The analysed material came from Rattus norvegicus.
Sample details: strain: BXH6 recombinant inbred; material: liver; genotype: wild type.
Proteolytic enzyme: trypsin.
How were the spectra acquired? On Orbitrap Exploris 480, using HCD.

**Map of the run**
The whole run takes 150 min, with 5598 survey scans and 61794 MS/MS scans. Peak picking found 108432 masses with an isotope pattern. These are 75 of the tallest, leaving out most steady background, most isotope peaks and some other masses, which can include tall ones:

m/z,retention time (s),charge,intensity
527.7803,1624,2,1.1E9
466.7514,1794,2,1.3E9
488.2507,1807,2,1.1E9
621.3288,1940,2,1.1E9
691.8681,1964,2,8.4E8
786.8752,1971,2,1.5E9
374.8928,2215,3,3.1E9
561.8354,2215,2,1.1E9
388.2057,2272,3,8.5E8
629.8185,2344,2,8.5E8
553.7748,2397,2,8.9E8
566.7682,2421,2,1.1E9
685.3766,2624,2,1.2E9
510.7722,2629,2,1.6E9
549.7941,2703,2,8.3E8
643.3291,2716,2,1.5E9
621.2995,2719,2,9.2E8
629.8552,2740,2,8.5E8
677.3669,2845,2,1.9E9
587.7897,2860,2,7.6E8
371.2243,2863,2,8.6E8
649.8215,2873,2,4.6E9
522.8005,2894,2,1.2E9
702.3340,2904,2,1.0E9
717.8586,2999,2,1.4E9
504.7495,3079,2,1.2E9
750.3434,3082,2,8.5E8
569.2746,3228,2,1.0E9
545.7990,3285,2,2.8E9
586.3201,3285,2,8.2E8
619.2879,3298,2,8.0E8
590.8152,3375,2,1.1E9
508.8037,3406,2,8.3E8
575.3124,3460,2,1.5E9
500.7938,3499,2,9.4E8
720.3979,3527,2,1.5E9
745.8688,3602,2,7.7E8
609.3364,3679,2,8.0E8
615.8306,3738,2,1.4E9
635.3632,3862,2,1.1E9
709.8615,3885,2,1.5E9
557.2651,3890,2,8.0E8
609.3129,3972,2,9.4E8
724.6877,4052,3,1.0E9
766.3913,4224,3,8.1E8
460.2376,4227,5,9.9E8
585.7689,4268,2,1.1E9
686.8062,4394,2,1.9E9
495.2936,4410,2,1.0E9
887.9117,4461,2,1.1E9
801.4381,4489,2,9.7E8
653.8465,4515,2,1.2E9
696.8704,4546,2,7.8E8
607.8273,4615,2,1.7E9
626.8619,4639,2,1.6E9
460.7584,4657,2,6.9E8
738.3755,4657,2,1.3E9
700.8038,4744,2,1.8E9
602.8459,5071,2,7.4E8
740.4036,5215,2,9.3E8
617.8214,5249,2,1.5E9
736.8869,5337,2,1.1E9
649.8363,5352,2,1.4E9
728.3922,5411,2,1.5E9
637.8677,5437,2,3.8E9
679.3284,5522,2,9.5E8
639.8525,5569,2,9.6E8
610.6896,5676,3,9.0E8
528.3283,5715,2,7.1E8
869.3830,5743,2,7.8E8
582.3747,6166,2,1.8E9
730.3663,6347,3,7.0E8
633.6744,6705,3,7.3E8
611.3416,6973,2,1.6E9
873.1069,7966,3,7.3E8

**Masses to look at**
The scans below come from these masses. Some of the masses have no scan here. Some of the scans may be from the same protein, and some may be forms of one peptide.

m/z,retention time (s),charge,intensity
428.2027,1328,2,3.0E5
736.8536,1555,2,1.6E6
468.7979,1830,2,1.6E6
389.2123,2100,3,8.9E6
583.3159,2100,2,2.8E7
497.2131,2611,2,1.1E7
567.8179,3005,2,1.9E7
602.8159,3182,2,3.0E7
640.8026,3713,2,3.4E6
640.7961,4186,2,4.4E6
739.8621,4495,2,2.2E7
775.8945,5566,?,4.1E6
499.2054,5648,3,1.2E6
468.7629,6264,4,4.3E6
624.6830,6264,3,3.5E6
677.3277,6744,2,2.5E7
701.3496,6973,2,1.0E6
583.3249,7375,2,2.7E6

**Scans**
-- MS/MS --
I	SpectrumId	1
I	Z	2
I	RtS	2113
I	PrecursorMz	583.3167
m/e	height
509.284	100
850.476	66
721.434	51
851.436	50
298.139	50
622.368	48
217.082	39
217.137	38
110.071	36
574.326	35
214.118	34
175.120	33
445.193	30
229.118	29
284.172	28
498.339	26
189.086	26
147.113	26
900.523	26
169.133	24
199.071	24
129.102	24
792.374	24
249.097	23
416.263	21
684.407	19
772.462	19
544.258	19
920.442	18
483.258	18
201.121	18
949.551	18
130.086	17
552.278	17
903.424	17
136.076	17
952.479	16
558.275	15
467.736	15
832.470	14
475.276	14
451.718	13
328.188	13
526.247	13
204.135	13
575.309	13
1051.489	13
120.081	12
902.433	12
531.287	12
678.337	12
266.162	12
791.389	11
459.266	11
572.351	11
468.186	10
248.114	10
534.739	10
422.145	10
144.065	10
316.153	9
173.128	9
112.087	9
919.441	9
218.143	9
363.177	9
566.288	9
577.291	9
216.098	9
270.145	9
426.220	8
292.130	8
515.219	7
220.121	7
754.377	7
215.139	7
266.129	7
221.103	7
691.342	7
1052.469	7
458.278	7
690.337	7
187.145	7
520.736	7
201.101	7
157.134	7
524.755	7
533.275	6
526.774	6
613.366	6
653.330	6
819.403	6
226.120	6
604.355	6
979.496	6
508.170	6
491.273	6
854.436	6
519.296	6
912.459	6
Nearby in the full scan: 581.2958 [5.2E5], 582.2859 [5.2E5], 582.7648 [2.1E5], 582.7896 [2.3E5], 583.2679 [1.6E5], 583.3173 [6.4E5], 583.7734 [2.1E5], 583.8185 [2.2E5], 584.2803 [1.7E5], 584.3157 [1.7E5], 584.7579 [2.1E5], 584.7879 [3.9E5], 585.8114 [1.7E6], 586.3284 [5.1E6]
Ions assigned:
m/z 509.284: y4
m/z 850.476: y7
m/z 721.434: y6
m/z 298.139: b3-H2O
m/z 622.368: y5
m/z 217.082: b2
m/z 110.071: imm H
m/z 445.193: b4
m/z 284.172: y2
m/z 189.086: a2
m/z 147.113: y1
m/z 199.071: b2-H2O
m/z 129.102: y1-H2O
m/z 544.258: b5
m/z 949.551: y8
m/z 130.086: y1-NH3
m/z 832.470: y7-H2O
m/z 475.276: y8++
m/z 328.188: int(VEV)
m/z 526.247: b5-H2O
m/z 266.162: y2-H2O
m/z 316.153: b3
m/z 363.177: int(PQH)
m/z 491.273: y4-H2O
Putative peptide: DTVEVLPQHK
Certainty: 99%
Protein: Acyl-CoA dehydrogenase family member 11 (Acad11, B3DMA2)

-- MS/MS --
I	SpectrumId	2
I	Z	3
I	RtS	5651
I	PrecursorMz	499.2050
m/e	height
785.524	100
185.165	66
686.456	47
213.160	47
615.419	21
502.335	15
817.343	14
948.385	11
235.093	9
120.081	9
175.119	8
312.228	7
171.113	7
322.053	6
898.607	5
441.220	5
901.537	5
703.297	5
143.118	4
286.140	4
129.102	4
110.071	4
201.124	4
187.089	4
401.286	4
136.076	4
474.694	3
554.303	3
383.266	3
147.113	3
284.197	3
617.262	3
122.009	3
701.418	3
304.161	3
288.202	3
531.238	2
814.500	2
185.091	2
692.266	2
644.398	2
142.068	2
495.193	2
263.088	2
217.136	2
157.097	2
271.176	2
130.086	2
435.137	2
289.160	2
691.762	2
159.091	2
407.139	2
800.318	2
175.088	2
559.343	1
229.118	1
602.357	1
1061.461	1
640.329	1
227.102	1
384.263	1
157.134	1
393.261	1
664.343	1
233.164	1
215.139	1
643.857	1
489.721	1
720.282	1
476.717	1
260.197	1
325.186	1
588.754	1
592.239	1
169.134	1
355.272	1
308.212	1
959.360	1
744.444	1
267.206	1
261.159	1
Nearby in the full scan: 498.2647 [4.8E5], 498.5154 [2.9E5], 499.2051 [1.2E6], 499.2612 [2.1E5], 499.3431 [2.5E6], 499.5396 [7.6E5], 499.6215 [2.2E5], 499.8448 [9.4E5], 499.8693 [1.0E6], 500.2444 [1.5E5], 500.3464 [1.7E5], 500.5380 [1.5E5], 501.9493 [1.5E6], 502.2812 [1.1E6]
Ions assigned:
m/z 817.343: y6
m/z 948.385: y7
m/z 235.093: a2
m/z 175.119: y1
m/z 441.220: y3
m/z 703.297: y5
m/z 110.071: imm H
m/z 474.694: y7++
m/z 554.303: y4
m/z 617.262: y10++
m/z 304.161: y2
m/z 531.238: y8++
m/z 692.266: y11++ iso1
m/z 263.088: b2
m/z 435.137: b4
m/z 691.762: y11++
m/z 407.139: a4
m/z 800.318: y6-NH3
m/z 1061.461: y8
m/z 588.754: y9++
Putative peptide: LC[+45.9877]GDLMNC[+45.9877]LHER
Certainty: 99%
Protein: Protein kinase C and casein kinase substrate in neurons 2 protein (Pacsin2, Q9QY17)
Probably co-isolated: VIVALTLLR (2+, m/z 499.34): b2 213.160, y2 288.202, b3 312.228, b4 383.266, y3 401.286, y4 502.335, y5 615.419, y6 686.456, y7 785.524, y8 898.607

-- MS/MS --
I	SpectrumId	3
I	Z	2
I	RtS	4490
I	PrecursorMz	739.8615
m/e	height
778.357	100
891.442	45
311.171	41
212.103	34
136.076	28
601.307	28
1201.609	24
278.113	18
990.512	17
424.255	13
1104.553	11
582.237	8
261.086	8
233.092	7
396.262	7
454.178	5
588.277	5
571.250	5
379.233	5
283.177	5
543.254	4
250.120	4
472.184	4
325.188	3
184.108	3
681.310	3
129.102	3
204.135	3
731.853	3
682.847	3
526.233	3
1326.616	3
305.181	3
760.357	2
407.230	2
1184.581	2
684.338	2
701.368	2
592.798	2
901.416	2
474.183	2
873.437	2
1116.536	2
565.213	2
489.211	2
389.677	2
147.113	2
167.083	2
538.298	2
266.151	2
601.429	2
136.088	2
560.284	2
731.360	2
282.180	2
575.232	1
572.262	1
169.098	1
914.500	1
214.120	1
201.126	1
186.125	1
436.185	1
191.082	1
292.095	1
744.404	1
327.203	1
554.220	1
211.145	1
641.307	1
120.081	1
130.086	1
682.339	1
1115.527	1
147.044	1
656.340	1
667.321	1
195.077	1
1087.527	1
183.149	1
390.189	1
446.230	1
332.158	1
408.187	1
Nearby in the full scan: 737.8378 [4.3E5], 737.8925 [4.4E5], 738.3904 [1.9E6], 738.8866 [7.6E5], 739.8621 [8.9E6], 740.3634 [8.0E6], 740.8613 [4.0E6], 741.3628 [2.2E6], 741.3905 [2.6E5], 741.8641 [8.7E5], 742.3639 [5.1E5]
Ions assigned:
m/z 778.357: y7
m/z 891.442: y8
m/z 311.171: int(PNV)
m/z 212.103: int(NP)
m/z 136.076: imm Y
m/z 601.307: y11++
m/z 1201.609: y11
m/z 278.113: b2
m/z 990.512: y9
m/z 424.255: int(PNVL)
m/z 1104.553: y10
m/z 582.237: y5
m/z 261.086: b2-NH3
m/z 454.178: y4
m/z 588.277: b5
m/z 571.250: b5-NH3
m/z 250.120: a2
m/z 472.184: b4-NH3
m/z 325.188: int(PVQ)
m/z 184.108: int(NP-CO)
m/z 681.310: y6
m/z 129.102: y1-H2O
m/z 204.135: y2
m/z 305.181: y3
m/z 1184.581: y11-NH3
m/z 684.338: b6-NH3
m/z 701.368: b6
m/z 592.798: y11-NH3++
m/z 474.183: int(PVQC[+45.9877])
m/z 873.437: y8-H2O
m/z 565.213: y5-NH3
m/z 489.211: b4
m/z 147.113: y1
m/z 560.284: a5
m/z 575.232: int(PVQC[+45.9877]T)
m/z 214.120: int(NV)
m/z 186.125: y2-H2O
m/z 327.203: int(NVL)
m/z 211.145: int(LP)
m/z 130.086: y1-NH3
m/z 1087.527: y10-NH3
m/z 183.149: int(LP-CO)
m/z 446.230: y8++
Putative peptide: YNPNVLPVQC[+45.9877]TGK
Certainty: 99%
Protein: Sodium/potassium-transporting ATPase subunit beta-1 (Atp1b1, P07340)

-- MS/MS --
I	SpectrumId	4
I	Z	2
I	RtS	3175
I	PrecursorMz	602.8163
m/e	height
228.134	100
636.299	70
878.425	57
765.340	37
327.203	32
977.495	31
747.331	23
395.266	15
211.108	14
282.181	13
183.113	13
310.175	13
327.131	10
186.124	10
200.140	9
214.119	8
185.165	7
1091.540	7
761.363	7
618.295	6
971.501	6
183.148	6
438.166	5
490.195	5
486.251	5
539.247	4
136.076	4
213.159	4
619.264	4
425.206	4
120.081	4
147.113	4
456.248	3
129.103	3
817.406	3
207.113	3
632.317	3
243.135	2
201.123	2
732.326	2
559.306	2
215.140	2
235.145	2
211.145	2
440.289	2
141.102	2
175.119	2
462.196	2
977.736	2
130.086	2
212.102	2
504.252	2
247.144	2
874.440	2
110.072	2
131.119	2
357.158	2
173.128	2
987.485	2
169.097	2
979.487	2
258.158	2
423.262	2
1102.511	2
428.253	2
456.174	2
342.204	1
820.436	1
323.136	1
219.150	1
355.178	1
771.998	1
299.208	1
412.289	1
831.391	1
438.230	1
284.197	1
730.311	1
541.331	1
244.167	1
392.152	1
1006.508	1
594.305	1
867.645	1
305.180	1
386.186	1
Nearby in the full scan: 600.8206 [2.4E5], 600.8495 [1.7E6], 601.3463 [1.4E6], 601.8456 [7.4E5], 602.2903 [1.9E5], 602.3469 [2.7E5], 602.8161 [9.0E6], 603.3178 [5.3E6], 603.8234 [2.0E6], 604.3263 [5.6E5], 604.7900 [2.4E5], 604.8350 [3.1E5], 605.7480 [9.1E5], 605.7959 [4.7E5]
Ions assigned:
m/z 228.134: b2
m/z 636.299: y5
m/z 878.425: y7
m/z 765.340: y6
m/z 327.203: b3
m/z 977.495: y8
m/z 747.331: y6-H2O
m/z 211.108: b2-NH3
m/z 310.175: y2
m/z 327.131: int(PND)
m/z 186.124: int(NV-CO)
m/z 200.140: a2
m/z 214.119: int(NV)
m/z 185.165: int(VI-CO)
m/z 1091.540: y9
m/z 618.295: y5-H2O
m/z 490.195: int(PNDY)
m/z 539.247: y4
m/z 136.076: imm Y
m/z 213.159: int(VI)
m/z 425.206: y3
m/z 147.113: y1
m/z 456.248: int(NVIE)
m/z 129.103: y1-H2O
m/z 243.135: int(IE)
m/z 215.140: int(IE-CO)
m/z 440.289: b4
m/z 130.086: y1-NH3
m/z 212.102: int(PN)
m/z 423.262: b4-NH3
m/z 456.174: int(EPND)
m/z 342.204: int(VIE)
m/z 299.208: a3
m/z 412.289: a4
m/z 594.305: precursor-NH3++
Putative peptide: LNVIEPNDYK
Certainty: 99%
Protein: gamma-glutamylcyclotransferase (Ggct, D3ZPV8)

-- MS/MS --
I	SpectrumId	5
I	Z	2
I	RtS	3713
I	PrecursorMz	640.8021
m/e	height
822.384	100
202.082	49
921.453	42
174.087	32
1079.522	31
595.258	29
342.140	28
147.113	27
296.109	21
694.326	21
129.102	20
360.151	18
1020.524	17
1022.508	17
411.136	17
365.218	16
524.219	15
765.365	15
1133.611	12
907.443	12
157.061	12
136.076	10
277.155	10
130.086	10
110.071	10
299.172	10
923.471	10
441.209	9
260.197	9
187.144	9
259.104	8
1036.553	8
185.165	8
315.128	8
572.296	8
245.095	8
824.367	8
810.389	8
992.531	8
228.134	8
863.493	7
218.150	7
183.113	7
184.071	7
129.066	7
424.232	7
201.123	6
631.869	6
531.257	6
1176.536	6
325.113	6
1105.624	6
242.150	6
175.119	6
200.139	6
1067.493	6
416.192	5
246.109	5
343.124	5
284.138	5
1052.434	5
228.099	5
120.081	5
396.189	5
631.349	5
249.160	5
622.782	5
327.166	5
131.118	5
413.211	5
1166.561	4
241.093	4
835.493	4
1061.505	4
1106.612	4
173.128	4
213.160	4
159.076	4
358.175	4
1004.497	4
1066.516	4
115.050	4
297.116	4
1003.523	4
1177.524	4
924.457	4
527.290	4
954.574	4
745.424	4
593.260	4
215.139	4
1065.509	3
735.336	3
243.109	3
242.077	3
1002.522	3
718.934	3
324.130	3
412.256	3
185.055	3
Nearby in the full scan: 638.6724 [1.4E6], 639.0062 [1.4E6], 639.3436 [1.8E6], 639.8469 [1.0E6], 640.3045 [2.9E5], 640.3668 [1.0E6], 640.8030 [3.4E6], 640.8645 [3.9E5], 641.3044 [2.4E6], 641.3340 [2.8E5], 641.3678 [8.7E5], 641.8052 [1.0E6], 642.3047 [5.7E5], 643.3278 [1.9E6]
Ions assigned:
m/z 822.384: y8
m/z 202.082: b2
m/z 921.453: y9
m/z 174.087: a2
m/z 1079.522: y11
m/z 595.258: y5
m/z 342.140: b4-H2O
m/z 147.113: y1
m/z 296.109: y2
m/z 694.326: y6
m/z 129.102: y1-H2O
m/z 360.151: b4
m/z 1022.508: y10
m/z 411.136: y3
m/z 524.219: y4
m/z 765.365: y7
m/z 130.086: y1-NH3
m/z 299.172: int(GAVA)
m/z 441.209: b5-H2O
m/z 259.104: b3
m/z 228.134: int(VGA)
m/z 183.113: int(TV-H2O)
m/z 184.071: b2-H2O
m/z 129.066: int(GA)
m/z 201.123: int(TV)
m/z 531.257: y11-H2O++
m/z 242.150: int(AVA)
m/z 246.109: int(SGT)
m/z 343.124: b4-NH3
m/z 228.099: int(SGT-H2O)
m/z 1166.561: y12
m/z 241.093: b3-H2O
m/z 1061.505: y11-H2O
m/z 173.128: int(TV-CO)
m/z 159.076: int(GT)
m/z 1004.497: y10-H2O
m/z 242.077: b3-NH3
m/z 185.055: b2-NH3
Putative peptide: NSGTVGAVALDC[+45.9877]K
Certainty: 99%
Protein: Isoaspartyl peptidase/L-asparaginase (Asrgl1, Q8VI04)

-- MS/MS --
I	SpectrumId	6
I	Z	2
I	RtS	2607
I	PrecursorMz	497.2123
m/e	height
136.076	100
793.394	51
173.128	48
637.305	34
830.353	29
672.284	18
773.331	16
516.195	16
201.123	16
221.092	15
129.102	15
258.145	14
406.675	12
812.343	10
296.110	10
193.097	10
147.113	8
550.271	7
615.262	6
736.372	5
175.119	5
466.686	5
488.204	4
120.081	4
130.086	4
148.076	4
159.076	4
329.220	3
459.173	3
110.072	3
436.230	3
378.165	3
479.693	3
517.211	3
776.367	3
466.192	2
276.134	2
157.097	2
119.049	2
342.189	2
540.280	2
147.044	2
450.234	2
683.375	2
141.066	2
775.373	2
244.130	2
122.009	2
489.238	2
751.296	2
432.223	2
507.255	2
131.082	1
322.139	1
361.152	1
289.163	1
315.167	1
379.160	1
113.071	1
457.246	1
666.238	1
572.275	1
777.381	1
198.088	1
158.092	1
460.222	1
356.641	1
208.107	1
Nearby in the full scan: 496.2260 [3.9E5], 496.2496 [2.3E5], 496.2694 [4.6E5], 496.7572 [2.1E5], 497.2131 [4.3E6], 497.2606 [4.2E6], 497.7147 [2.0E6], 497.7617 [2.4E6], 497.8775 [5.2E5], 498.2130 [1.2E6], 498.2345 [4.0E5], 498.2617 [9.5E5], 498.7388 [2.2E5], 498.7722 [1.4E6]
Ions assigned:
m/z 136.076: imm Y
m/z 830.353: y8
m/z 672.284: y6
m/z 773.331: y7
m/z 516.195: y4
m/z 221.092: b2
m/z 129.102: y1-H2O
m/z 258.145: int(TGV)
m/z 406.675: y8-H2O++
m/z 812.343: y8-H2O
m/z 296.110: y2
m/z 193.097: a2
m/z 147.113: y1
m/z 615.262: y5
m/z 488.204: precursor-H2O++
m/z 130.086: y1-NH3
m/z 159.076: int(GT)
m/z 459.173: y3
m/z 378.165: y7-H2O++
m/z 157.097: int(GV)
m/z 141.066: int(GT-H2O)
m/z 131.082: int(GT-CO)
m/z 322.139: b3
m/z 361.152: b4-H2O
m/z 315.167: int(GTGV)
m/z 379.160: b4
m/z 460.222: b5-H2O
Putative peptide: YGTGVGYC[+45.9877]K
Certainty: 99%
Protein: Acyl-CoA dehydrogenase family member 11 (Acad11, B3DMA2)

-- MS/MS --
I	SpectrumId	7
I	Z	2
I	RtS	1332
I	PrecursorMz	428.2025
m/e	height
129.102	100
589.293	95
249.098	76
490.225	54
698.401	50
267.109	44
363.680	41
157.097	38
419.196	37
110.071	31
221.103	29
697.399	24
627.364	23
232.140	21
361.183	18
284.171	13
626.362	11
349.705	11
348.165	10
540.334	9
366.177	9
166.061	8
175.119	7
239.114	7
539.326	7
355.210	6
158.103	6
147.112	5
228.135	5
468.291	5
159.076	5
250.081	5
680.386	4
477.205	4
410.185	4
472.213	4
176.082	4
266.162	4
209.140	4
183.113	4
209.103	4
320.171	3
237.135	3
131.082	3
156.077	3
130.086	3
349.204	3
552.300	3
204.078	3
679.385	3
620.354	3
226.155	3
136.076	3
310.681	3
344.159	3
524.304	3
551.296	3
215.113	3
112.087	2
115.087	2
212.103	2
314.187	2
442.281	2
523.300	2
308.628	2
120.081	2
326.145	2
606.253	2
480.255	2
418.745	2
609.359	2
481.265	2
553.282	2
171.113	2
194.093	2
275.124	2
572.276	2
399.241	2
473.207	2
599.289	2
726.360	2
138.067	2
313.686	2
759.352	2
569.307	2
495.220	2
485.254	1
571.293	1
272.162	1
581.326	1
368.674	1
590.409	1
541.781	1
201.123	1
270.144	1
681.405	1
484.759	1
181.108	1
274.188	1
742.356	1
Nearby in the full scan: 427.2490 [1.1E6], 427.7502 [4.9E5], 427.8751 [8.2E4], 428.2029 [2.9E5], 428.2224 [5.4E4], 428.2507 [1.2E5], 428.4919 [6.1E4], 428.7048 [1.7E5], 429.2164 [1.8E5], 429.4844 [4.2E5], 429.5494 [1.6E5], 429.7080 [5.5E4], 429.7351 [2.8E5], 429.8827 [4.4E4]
Ions assigned:
m/z 589.293: y5
m/z 249.098: b2-H2O
m/z 490.225: y4
m/z 267.109: b2
m/z 363.680: y6++
m/z 110.071: imm H
m/z 348.165: b3-H2O
m/z 366.177: b3
m/z 175.119: y1
m/z 239.114: a2
m/z 472.213: y4-H2O
m/z 209.140: int(HV-CO)
m/z 237.135: int(HV)
m/z 112.087: imm R-NH3
m/z 171.113: int(VA)
Putative peptide: EHVADER
Certainty: 98%
Protein: Methyltransferase like 7A, isoform CRA_a (Mettl7a, A6KCI6)

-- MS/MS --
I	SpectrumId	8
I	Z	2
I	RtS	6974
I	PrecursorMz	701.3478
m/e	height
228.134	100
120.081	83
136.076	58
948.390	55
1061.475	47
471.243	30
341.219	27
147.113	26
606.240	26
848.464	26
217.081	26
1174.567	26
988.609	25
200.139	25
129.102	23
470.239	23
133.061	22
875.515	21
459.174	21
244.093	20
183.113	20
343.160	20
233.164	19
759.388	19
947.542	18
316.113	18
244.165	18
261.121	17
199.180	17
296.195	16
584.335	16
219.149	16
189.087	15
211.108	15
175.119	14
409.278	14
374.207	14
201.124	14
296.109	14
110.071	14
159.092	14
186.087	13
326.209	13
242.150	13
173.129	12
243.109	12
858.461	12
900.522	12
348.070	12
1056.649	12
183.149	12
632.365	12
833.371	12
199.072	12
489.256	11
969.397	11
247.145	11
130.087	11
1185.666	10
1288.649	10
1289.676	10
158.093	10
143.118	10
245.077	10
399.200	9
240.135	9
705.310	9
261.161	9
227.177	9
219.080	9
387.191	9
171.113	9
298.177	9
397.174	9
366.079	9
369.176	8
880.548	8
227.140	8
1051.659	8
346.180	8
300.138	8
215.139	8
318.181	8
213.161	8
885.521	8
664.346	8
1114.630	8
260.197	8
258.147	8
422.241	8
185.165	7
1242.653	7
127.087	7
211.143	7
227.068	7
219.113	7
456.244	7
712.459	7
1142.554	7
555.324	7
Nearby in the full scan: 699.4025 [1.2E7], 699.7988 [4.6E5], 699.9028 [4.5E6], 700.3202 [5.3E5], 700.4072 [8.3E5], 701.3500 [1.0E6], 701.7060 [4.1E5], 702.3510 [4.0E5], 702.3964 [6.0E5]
Ions assigned:
m/z 228.134: b2
m/z 120.081: imm F
m/z 136.076: imm Y
m/z 948.390: y7
m/z 1061.475: y8
m/z 341.219: b3
m/z 147.113: y1
m/z 606.240: y4
m/z 1174.567: y9
m/z 200.139: a2
m/z 129.102: y1-H2O
m/z 459.174: y3
m/z 343.160: int(DQV)
m/z 211.108: b2-NH3
m/z 296.109: y2
m/z 833.371: y6
m/z 130.087: y1-NH3
m/z 705.310: y5
m/z 456.244: int(NLLD)
Putative peptide: LNLLDQVFYC[+45.9877]K
Certainty: 99%
Protein: FYVE, RhoGEF and PH domain-containing protein 4 (Fgd4, O88387)

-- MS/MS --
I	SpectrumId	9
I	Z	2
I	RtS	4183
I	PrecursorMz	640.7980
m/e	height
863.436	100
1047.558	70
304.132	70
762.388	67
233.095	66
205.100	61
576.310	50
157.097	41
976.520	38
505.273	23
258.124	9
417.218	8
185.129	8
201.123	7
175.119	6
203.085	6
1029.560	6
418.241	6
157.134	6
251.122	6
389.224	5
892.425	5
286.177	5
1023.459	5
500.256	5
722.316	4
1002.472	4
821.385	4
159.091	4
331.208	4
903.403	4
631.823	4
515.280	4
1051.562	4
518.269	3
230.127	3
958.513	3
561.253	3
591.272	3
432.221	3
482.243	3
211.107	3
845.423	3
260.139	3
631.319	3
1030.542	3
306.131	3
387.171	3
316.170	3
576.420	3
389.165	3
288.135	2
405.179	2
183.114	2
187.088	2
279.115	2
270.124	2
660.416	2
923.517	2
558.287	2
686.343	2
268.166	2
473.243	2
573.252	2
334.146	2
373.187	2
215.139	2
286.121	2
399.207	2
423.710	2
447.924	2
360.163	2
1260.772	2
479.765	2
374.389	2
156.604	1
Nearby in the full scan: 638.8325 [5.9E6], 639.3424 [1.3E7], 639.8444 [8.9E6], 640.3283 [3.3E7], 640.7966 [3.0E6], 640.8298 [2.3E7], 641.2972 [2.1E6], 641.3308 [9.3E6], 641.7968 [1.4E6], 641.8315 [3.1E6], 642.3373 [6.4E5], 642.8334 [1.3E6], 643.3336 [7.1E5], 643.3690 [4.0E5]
Ions assigned:
m/z 258.124: b2
m/z 175.119: y1
m/z 892.425: y8
m/z 1023.459: y9
m/z 722.316: y6
m/z 821.385: y7
m/z 159.091: imm W
m/z 230.127: a2
m/z 591.272: y5
m/z 389.165: b3
Putative peptide: AWMAVMSEAER
Certainty: 90%
Protein: Protein kinase C and casein kinase substrate in neurons 2 protein (Pacsin2, Q9QY17)

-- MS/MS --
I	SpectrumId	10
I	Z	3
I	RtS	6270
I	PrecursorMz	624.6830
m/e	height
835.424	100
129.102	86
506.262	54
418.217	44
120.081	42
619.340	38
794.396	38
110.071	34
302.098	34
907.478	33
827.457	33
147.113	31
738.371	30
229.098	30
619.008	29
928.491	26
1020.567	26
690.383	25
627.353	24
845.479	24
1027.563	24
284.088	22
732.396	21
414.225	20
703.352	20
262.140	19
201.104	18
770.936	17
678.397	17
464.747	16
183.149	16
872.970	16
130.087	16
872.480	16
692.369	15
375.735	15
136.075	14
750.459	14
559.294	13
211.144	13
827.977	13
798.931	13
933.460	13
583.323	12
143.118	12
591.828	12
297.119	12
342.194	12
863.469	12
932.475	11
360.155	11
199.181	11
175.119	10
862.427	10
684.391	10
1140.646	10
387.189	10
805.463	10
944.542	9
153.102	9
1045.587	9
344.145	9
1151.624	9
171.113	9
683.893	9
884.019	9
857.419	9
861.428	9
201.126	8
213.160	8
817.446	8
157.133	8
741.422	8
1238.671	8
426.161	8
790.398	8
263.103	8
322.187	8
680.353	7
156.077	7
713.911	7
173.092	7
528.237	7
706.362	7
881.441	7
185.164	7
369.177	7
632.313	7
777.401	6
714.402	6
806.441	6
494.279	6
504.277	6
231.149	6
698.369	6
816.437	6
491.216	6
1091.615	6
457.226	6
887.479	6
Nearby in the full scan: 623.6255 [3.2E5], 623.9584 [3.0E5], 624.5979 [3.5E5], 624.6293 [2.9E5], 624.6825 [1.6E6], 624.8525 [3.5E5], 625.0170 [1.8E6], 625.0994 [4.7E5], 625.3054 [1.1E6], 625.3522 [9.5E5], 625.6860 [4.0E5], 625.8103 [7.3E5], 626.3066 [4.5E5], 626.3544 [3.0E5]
Ions assigned:
m/z 129.102: y1-H2O
m/z 506.262: y4
m/z 120.081: imm F
m/z 619.340: y5
m/z 110.071: imm H
m/z 827.457: y7
m/z 147.113: y1
m/z 619.008: precursor-NH3+++
m/z 928.491: y8
m/z 690.383: y6
m/z 627.353: b11++
m/z 845.479: b7
m/z 1027.563: y9
m/z 732.396: b6
m/z 414.225: y7++
m/z 262.140: y2
m/z 464.747: y8++
m/z 130.087: y1-NH3
m/z 872.480: y15++
m/z 798.931: y14++
m/z 583.323: b10-NH3++
m/z 591.828: b10++
m/z 863.469: b15++
m/z 360.155: int(PFD)
m/z 684.391: b12++ iso1
m/z 1140.646: y10
m/z 944.542: b8
m/z 1045.587: b9
m/z 344.145: int(DLD)
m/z 683.893: b12++
m/z 741.422: y13++
m/z 322.187: int(HAL)
m/z 504.277: b4
m/z 491.216: int(FDLD)
Putative peptide: KFDLDLLVTHALPFDK
Certainty: 99%
Protein: All-trans-retinol dehydrogenase [NAD(+)] ADH4 (Adh4, Q64563)

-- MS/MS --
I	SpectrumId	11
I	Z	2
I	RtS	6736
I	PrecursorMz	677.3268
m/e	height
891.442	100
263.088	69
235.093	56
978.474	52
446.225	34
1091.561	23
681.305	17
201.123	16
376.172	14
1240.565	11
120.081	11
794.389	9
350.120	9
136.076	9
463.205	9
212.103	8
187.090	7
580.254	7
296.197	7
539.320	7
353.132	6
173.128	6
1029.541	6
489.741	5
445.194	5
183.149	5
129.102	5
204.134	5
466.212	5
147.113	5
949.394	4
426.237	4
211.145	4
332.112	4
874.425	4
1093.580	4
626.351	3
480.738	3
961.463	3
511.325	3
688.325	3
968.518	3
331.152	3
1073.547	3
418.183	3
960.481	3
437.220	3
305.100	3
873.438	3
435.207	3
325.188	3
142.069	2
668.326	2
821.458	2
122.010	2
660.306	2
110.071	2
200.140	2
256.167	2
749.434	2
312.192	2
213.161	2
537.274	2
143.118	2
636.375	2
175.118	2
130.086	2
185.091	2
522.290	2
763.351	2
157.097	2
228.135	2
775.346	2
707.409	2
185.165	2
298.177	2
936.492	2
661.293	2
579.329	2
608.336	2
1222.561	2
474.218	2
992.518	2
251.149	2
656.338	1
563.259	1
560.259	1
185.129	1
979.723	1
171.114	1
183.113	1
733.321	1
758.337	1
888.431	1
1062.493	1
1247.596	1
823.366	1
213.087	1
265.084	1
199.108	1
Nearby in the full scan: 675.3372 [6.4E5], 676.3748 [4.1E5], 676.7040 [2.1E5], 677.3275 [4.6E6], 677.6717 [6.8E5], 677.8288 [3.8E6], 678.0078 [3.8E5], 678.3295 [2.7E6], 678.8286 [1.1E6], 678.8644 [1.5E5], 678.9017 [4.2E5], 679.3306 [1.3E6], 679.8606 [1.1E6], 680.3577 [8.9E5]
Ions assigned:
m/z 891.442: y8
m/z 263.088: b2
m/z 235.093: a2
m/z 978.474: y9
m/z 446.225: y8++
m/z 1091.561: y10
m/z 681.305: y6
m/z 201.123: int(LS)
m/z 376.172: b3
m/z 1240.565: y11
m/z 794.389: y7
m/z 350.120: int(C[+45.9877]LS)
m/z 463.205: b4
m/z 580.254: y5
m/z 539.320: int(PLTNL)
m/z 353.132: y3
m/z 173.128: int(LS-CO)
m/z 489.741: y9++
m/z 445.194: b4-H2O
m/z 183.149: int(PL-CO)
m/z 129.102: y1-H2O
m/z 204.134: y2
m/z 466.212: y4
m/z 147.113: y1
m/z 426.237: int(PLTN)
m/z 211.145: int(PL)
m/z 332.112: int(C[+45.9877]LS-H2O)
m/z 480.738: y9-H2O++
m/z 1073.547: y10-H2O
m/z 437.220: y8-H2O++
m/z 873.438: y8-H2O
m/z 435.207: a4
m/z 200.140: int(NL-CO)
m/z 312.192: int(PLT)
m/z 537.274: y10-H2O++
m/z 130.086: y1-NH3
m/z 185.091: int(SP)
m/z 157.097: int(SP-CO)
m/z 228.135: int(NL)
m/z 298.177: int(LSP)
m/z 560.259: b5
m/z 183.113: int(LS-H2O)
m/z 888.431: b8
Putative peptide: LC[+45.9877]LSPLTNLC[+45.9877]GK
Certainty: 99%
Protein: All-trans-retinol dehydrogenase [NAD(+)] ADH4 (Adh4, Q64563)

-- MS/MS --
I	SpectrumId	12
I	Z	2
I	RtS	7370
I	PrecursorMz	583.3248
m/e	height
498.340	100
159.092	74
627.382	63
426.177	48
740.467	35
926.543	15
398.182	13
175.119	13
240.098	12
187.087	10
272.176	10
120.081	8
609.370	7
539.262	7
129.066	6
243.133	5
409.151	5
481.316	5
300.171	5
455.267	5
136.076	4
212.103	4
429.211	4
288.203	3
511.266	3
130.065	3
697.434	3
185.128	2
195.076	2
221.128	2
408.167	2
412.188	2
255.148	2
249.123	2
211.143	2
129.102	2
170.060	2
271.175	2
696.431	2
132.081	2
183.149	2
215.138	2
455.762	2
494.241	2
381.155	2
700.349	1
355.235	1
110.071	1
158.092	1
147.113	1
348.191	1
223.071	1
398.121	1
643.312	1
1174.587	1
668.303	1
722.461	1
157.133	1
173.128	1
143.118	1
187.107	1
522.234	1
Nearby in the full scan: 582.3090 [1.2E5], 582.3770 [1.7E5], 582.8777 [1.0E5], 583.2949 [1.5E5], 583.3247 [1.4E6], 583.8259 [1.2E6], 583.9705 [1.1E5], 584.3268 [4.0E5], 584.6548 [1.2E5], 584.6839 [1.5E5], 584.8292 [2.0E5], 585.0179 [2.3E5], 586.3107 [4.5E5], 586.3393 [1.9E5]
Ions assigned:
m/z 498.340: y4
m/z 159.092: imm W
m/z 627.382: y5
m/z 426.177: b3
m/z 740.467: y6
m/z 926.543: y7
m/z 398.182: a3
m/z 175.119: y1
m/z 240.098: b2
m/z 272.176: int(WL-CO)
m/z 609.370: y5-H2O
m/z 539.262: b4
m/z 243.133: int(LE)
m/z 409.151: b3-NH3
m/z 481.316: y4-NH3
m/z 300.171: int(WL)
m/z 455.267: y7-NH3++
m/z 212.103: a2
m/z 429.211: int(WLE)
m/z 288.203: y2
m/z 511.266: a4
m/z 408.167: b3-H2O
m/z 211.143: int(PL)
m/z 271.175: y2-NH3
m/z 183.149: int(PL-CO)
m/z 215.138: int(LE-CO)
m/z 158.092: y1-NH3
m/z 223.071: b2-NH3
m/z 668.303: b5
m/z 722.461: y6-H2O
m/z 522.234: b4-NH3
Putative peptide: [-17.0265]-QQWLEPLLR
Certainty: 99%
Protein: Acyl-CoA dehydrogenase family member 11 (Acad11, B3DMA2)

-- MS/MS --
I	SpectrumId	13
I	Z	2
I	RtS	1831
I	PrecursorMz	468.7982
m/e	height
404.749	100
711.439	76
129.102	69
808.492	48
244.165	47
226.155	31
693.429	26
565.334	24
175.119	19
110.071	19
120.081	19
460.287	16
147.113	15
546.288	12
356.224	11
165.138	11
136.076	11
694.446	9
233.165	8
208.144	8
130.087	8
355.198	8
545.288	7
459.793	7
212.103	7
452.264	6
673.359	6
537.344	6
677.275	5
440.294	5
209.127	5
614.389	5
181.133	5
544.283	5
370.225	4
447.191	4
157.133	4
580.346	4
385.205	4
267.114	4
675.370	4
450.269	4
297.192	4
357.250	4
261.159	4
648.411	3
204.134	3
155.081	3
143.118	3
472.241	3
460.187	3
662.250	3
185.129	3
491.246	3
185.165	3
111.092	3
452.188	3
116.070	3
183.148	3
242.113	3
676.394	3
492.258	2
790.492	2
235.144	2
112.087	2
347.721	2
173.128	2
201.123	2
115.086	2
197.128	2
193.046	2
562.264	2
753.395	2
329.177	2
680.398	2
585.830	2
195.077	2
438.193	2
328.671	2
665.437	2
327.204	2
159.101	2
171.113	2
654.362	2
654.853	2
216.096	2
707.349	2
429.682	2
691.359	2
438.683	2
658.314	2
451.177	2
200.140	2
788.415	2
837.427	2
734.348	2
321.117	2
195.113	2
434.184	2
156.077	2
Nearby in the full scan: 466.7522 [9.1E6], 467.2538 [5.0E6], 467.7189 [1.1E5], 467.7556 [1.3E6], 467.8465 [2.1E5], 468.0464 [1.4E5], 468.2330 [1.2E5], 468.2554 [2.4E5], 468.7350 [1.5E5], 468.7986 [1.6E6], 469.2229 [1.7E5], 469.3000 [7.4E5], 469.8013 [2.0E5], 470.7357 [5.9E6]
Ions assigned:
m/z 404.749: y8++
m/z 711.439: y7
m/z 129.102: y1-H2O
m/z 808.492: y8
m/z 244.165: y2
m/z 226.155: b2
m/z 693.429: b7
m/z 565.334: int(PPGSLL)
m/z 460.287: precursor-NH3++
m/z 147.113: y1
m/z 356.224: y7++
m/z 208.144: b2-H2O
m/z 130.087: y1-NH3
m/z 355.198: int(PGSL)
m/z 459.793: precursor-H2O++
m/z 209.127: b2-NH3
m/z 614.389: y6
m/z 580.346: b6
m/z 357.250: y3
m/z 155.081: int(PG)
m/z 242.113: int(PGS)
m/z 173.128: int(SL-CO)
m/z 201.123: int(SL)
m/z 665.437: a7
m/z 195.113: int(PP)
Putative peptide: KPPGSLLPK
Certainty: 99%
Protein: Acyl-CoA dehydrogenase family member 11 (Acad11, B3DMA2)

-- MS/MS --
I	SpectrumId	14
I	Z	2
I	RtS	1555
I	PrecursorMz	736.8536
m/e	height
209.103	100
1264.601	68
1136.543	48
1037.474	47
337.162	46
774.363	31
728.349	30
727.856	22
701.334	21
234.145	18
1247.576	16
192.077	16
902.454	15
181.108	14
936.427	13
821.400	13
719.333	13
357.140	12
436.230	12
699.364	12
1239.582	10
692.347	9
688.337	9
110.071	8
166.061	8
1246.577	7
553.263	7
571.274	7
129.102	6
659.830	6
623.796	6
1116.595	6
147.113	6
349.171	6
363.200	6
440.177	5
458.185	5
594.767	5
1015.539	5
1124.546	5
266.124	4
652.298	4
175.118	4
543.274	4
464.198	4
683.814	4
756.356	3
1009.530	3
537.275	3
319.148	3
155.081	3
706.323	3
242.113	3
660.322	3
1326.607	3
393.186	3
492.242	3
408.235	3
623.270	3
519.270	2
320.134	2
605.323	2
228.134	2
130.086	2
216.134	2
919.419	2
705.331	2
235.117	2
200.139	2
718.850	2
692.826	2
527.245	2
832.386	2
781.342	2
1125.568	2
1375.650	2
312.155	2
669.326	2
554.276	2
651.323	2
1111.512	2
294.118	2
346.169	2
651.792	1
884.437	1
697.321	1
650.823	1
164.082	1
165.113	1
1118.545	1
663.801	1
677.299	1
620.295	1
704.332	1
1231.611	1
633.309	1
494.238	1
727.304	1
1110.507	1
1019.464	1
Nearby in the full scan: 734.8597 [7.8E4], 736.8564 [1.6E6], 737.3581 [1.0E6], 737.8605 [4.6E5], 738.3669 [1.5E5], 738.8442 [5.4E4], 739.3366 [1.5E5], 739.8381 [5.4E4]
Ions assigned:
m/z 209.103: b2
m/z 1264.601: y11
m/z 1136.543: y10
m/z 1037.474: y9
m/z 337.162: b3
m/z 701.334: y12++
m/z 1247.576: y11-NH3
m/z 181.108: a2
m/z 936.427: y8
m/z 821.400: y7
m/z 436.230: b4
m/z 110.071: imm H
m/z 623.796: y11-H2O++
m/z 363.200: y3
m/z 266.124: int(HQ)
m/z 175.118: y1
m/z 537.275: b5
m/z 319.148: b3-H2O
m/z 492.242: y4
m/z 408.235: a4
m/z 519.270: b5-H2O
m/z 320.134: b3-NH3
m/z 605.323: y5
m/z 228.134: int(QV)
m/z 200.139: int(QV-CO)
m/z 692.826: y12-NH3++
m/z 781.342: b7
m/z 1111.512: b10 iso1
m/z 346.169: y3-NH3
m/z 1110.507: b10
m/z 1019.464: y9-H2O
Putative peptide: AHQVTDESLESTR
Certainty: 99%
Protein: Synaptosomal-associated protein 23 (Snap23, O70377)

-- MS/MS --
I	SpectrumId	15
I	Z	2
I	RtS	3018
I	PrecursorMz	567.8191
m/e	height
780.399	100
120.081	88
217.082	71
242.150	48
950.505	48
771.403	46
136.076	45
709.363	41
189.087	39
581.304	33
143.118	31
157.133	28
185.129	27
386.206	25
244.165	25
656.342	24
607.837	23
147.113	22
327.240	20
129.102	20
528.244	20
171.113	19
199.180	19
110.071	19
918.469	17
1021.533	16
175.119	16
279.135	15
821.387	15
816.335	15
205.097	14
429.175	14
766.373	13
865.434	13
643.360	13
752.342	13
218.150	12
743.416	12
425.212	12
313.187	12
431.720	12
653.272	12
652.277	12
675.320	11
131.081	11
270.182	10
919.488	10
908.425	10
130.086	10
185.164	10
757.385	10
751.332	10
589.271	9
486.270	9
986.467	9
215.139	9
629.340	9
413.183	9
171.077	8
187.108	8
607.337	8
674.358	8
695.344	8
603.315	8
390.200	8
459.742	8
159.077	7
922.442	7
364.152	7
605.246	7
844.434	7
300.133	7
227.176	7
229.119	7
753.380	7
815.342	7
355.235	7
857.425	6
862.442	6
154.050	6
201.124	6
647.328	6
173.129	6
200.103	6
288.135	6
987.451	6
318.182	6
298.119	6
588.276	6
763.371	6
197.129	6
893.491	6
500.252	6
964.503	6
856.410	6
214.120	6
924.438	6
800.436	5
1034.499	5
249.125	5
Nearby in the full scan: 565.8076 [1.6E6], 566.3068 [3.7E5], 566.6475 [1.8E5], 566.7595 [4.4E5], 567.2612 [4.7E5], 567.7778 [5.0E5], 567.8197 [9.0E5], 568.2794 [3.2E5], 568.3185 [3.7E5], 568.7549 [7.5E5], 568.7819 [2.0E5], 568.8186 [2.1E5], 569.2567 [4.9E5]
Ions assigned:
m/z 780.399: y7
m/z 242.150: b3
m/z 950.505: y9
m/z 136.076: imm Y
m/z 709.363: y6
m/z 581.304: y5
m/z 157.133: a2
m/z 185.129: b2
m/z 327.240: a4
m/z 175.119: y1
m/z 425.212: y3
m/z 313.187: int(IAQ)
m/z 355.235: b4
m/z 763.371: y7-NH3
m/z 893.491: y8
Putative peptide: LAGIAQGVYSR
Certainty: 99%
Protein: Acyl-CoA dehydrogenase family member 11 (Acad11, B3DMA2)

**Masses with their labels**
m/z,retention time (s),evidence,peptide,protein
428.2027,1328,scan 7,EHVADER,Mettl7a
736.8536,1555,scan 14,AHQVTDESLESTR,Snap23
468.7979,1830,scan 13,KPPGSLLPK,Acad11
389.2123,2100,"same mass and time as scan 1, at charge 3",DTVEVLPQHK,Acad11
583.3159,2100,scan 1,DTVEVLPQHK,Acad11
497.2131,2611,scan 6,YGTGVGYC[+45.9877]K,Acad11
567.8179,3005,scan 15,LAGIAQGVYSR,Acad11
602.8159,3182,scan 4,LNVIEPNDYK,Ggct
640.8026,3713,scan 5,NSGTVGAVALDC[+45.9877]K,Asrgl1
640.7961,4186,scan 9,AWMAVMSEAER,Pacsin2
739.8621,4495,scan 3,YNPNVLPVQC[+45.9877]TGK,Atp1b1
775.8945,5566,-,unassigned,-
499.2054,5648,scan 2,LC[+45.9877]GDLMNC[+45.9877]LHER,Pacsin2
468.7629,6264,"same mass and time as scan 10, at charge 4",KFDLDLLVTHALPFDK,Adh4
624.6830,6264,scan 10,KFDLDLLVTHALPFDK,Adh4
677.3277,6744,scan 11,LC[+45.9877]LSPLTNLC[+45.9877]GK,Adh4
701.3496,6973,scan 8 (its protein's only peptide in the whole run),LNLLDQVFYC[+45.9877]K,Fgd4 (rests on one peptide)
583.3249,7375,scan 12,[-17.0265]-QQWLEPLLR,Acad11

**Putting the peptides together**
- Scans 1, 6, 12, 13 and 15: 5 peptides of Acyl-CoA dehydrogenase family member 11 (Acad11, B3DMA2). These scans cover residues 8-17, 70-78, 167-175, 315-325 and 488-496 of its 779 residues.
- Scans 2 and 9: 2 peptides of Protein kinase C and casein kinase substrate in neurons 2 protein (Pacsin2, Q9QY17). These scans cover residues 37-48 and 82-92 of its 488 residues.
- Scans 10 and 11: 2 peptides of All-trans-retinol dehydrogenase [NAD(+)] ADH4 (Adh4, Q64563). These scans cover residues 103-114 and 342-357 of its 377 residues.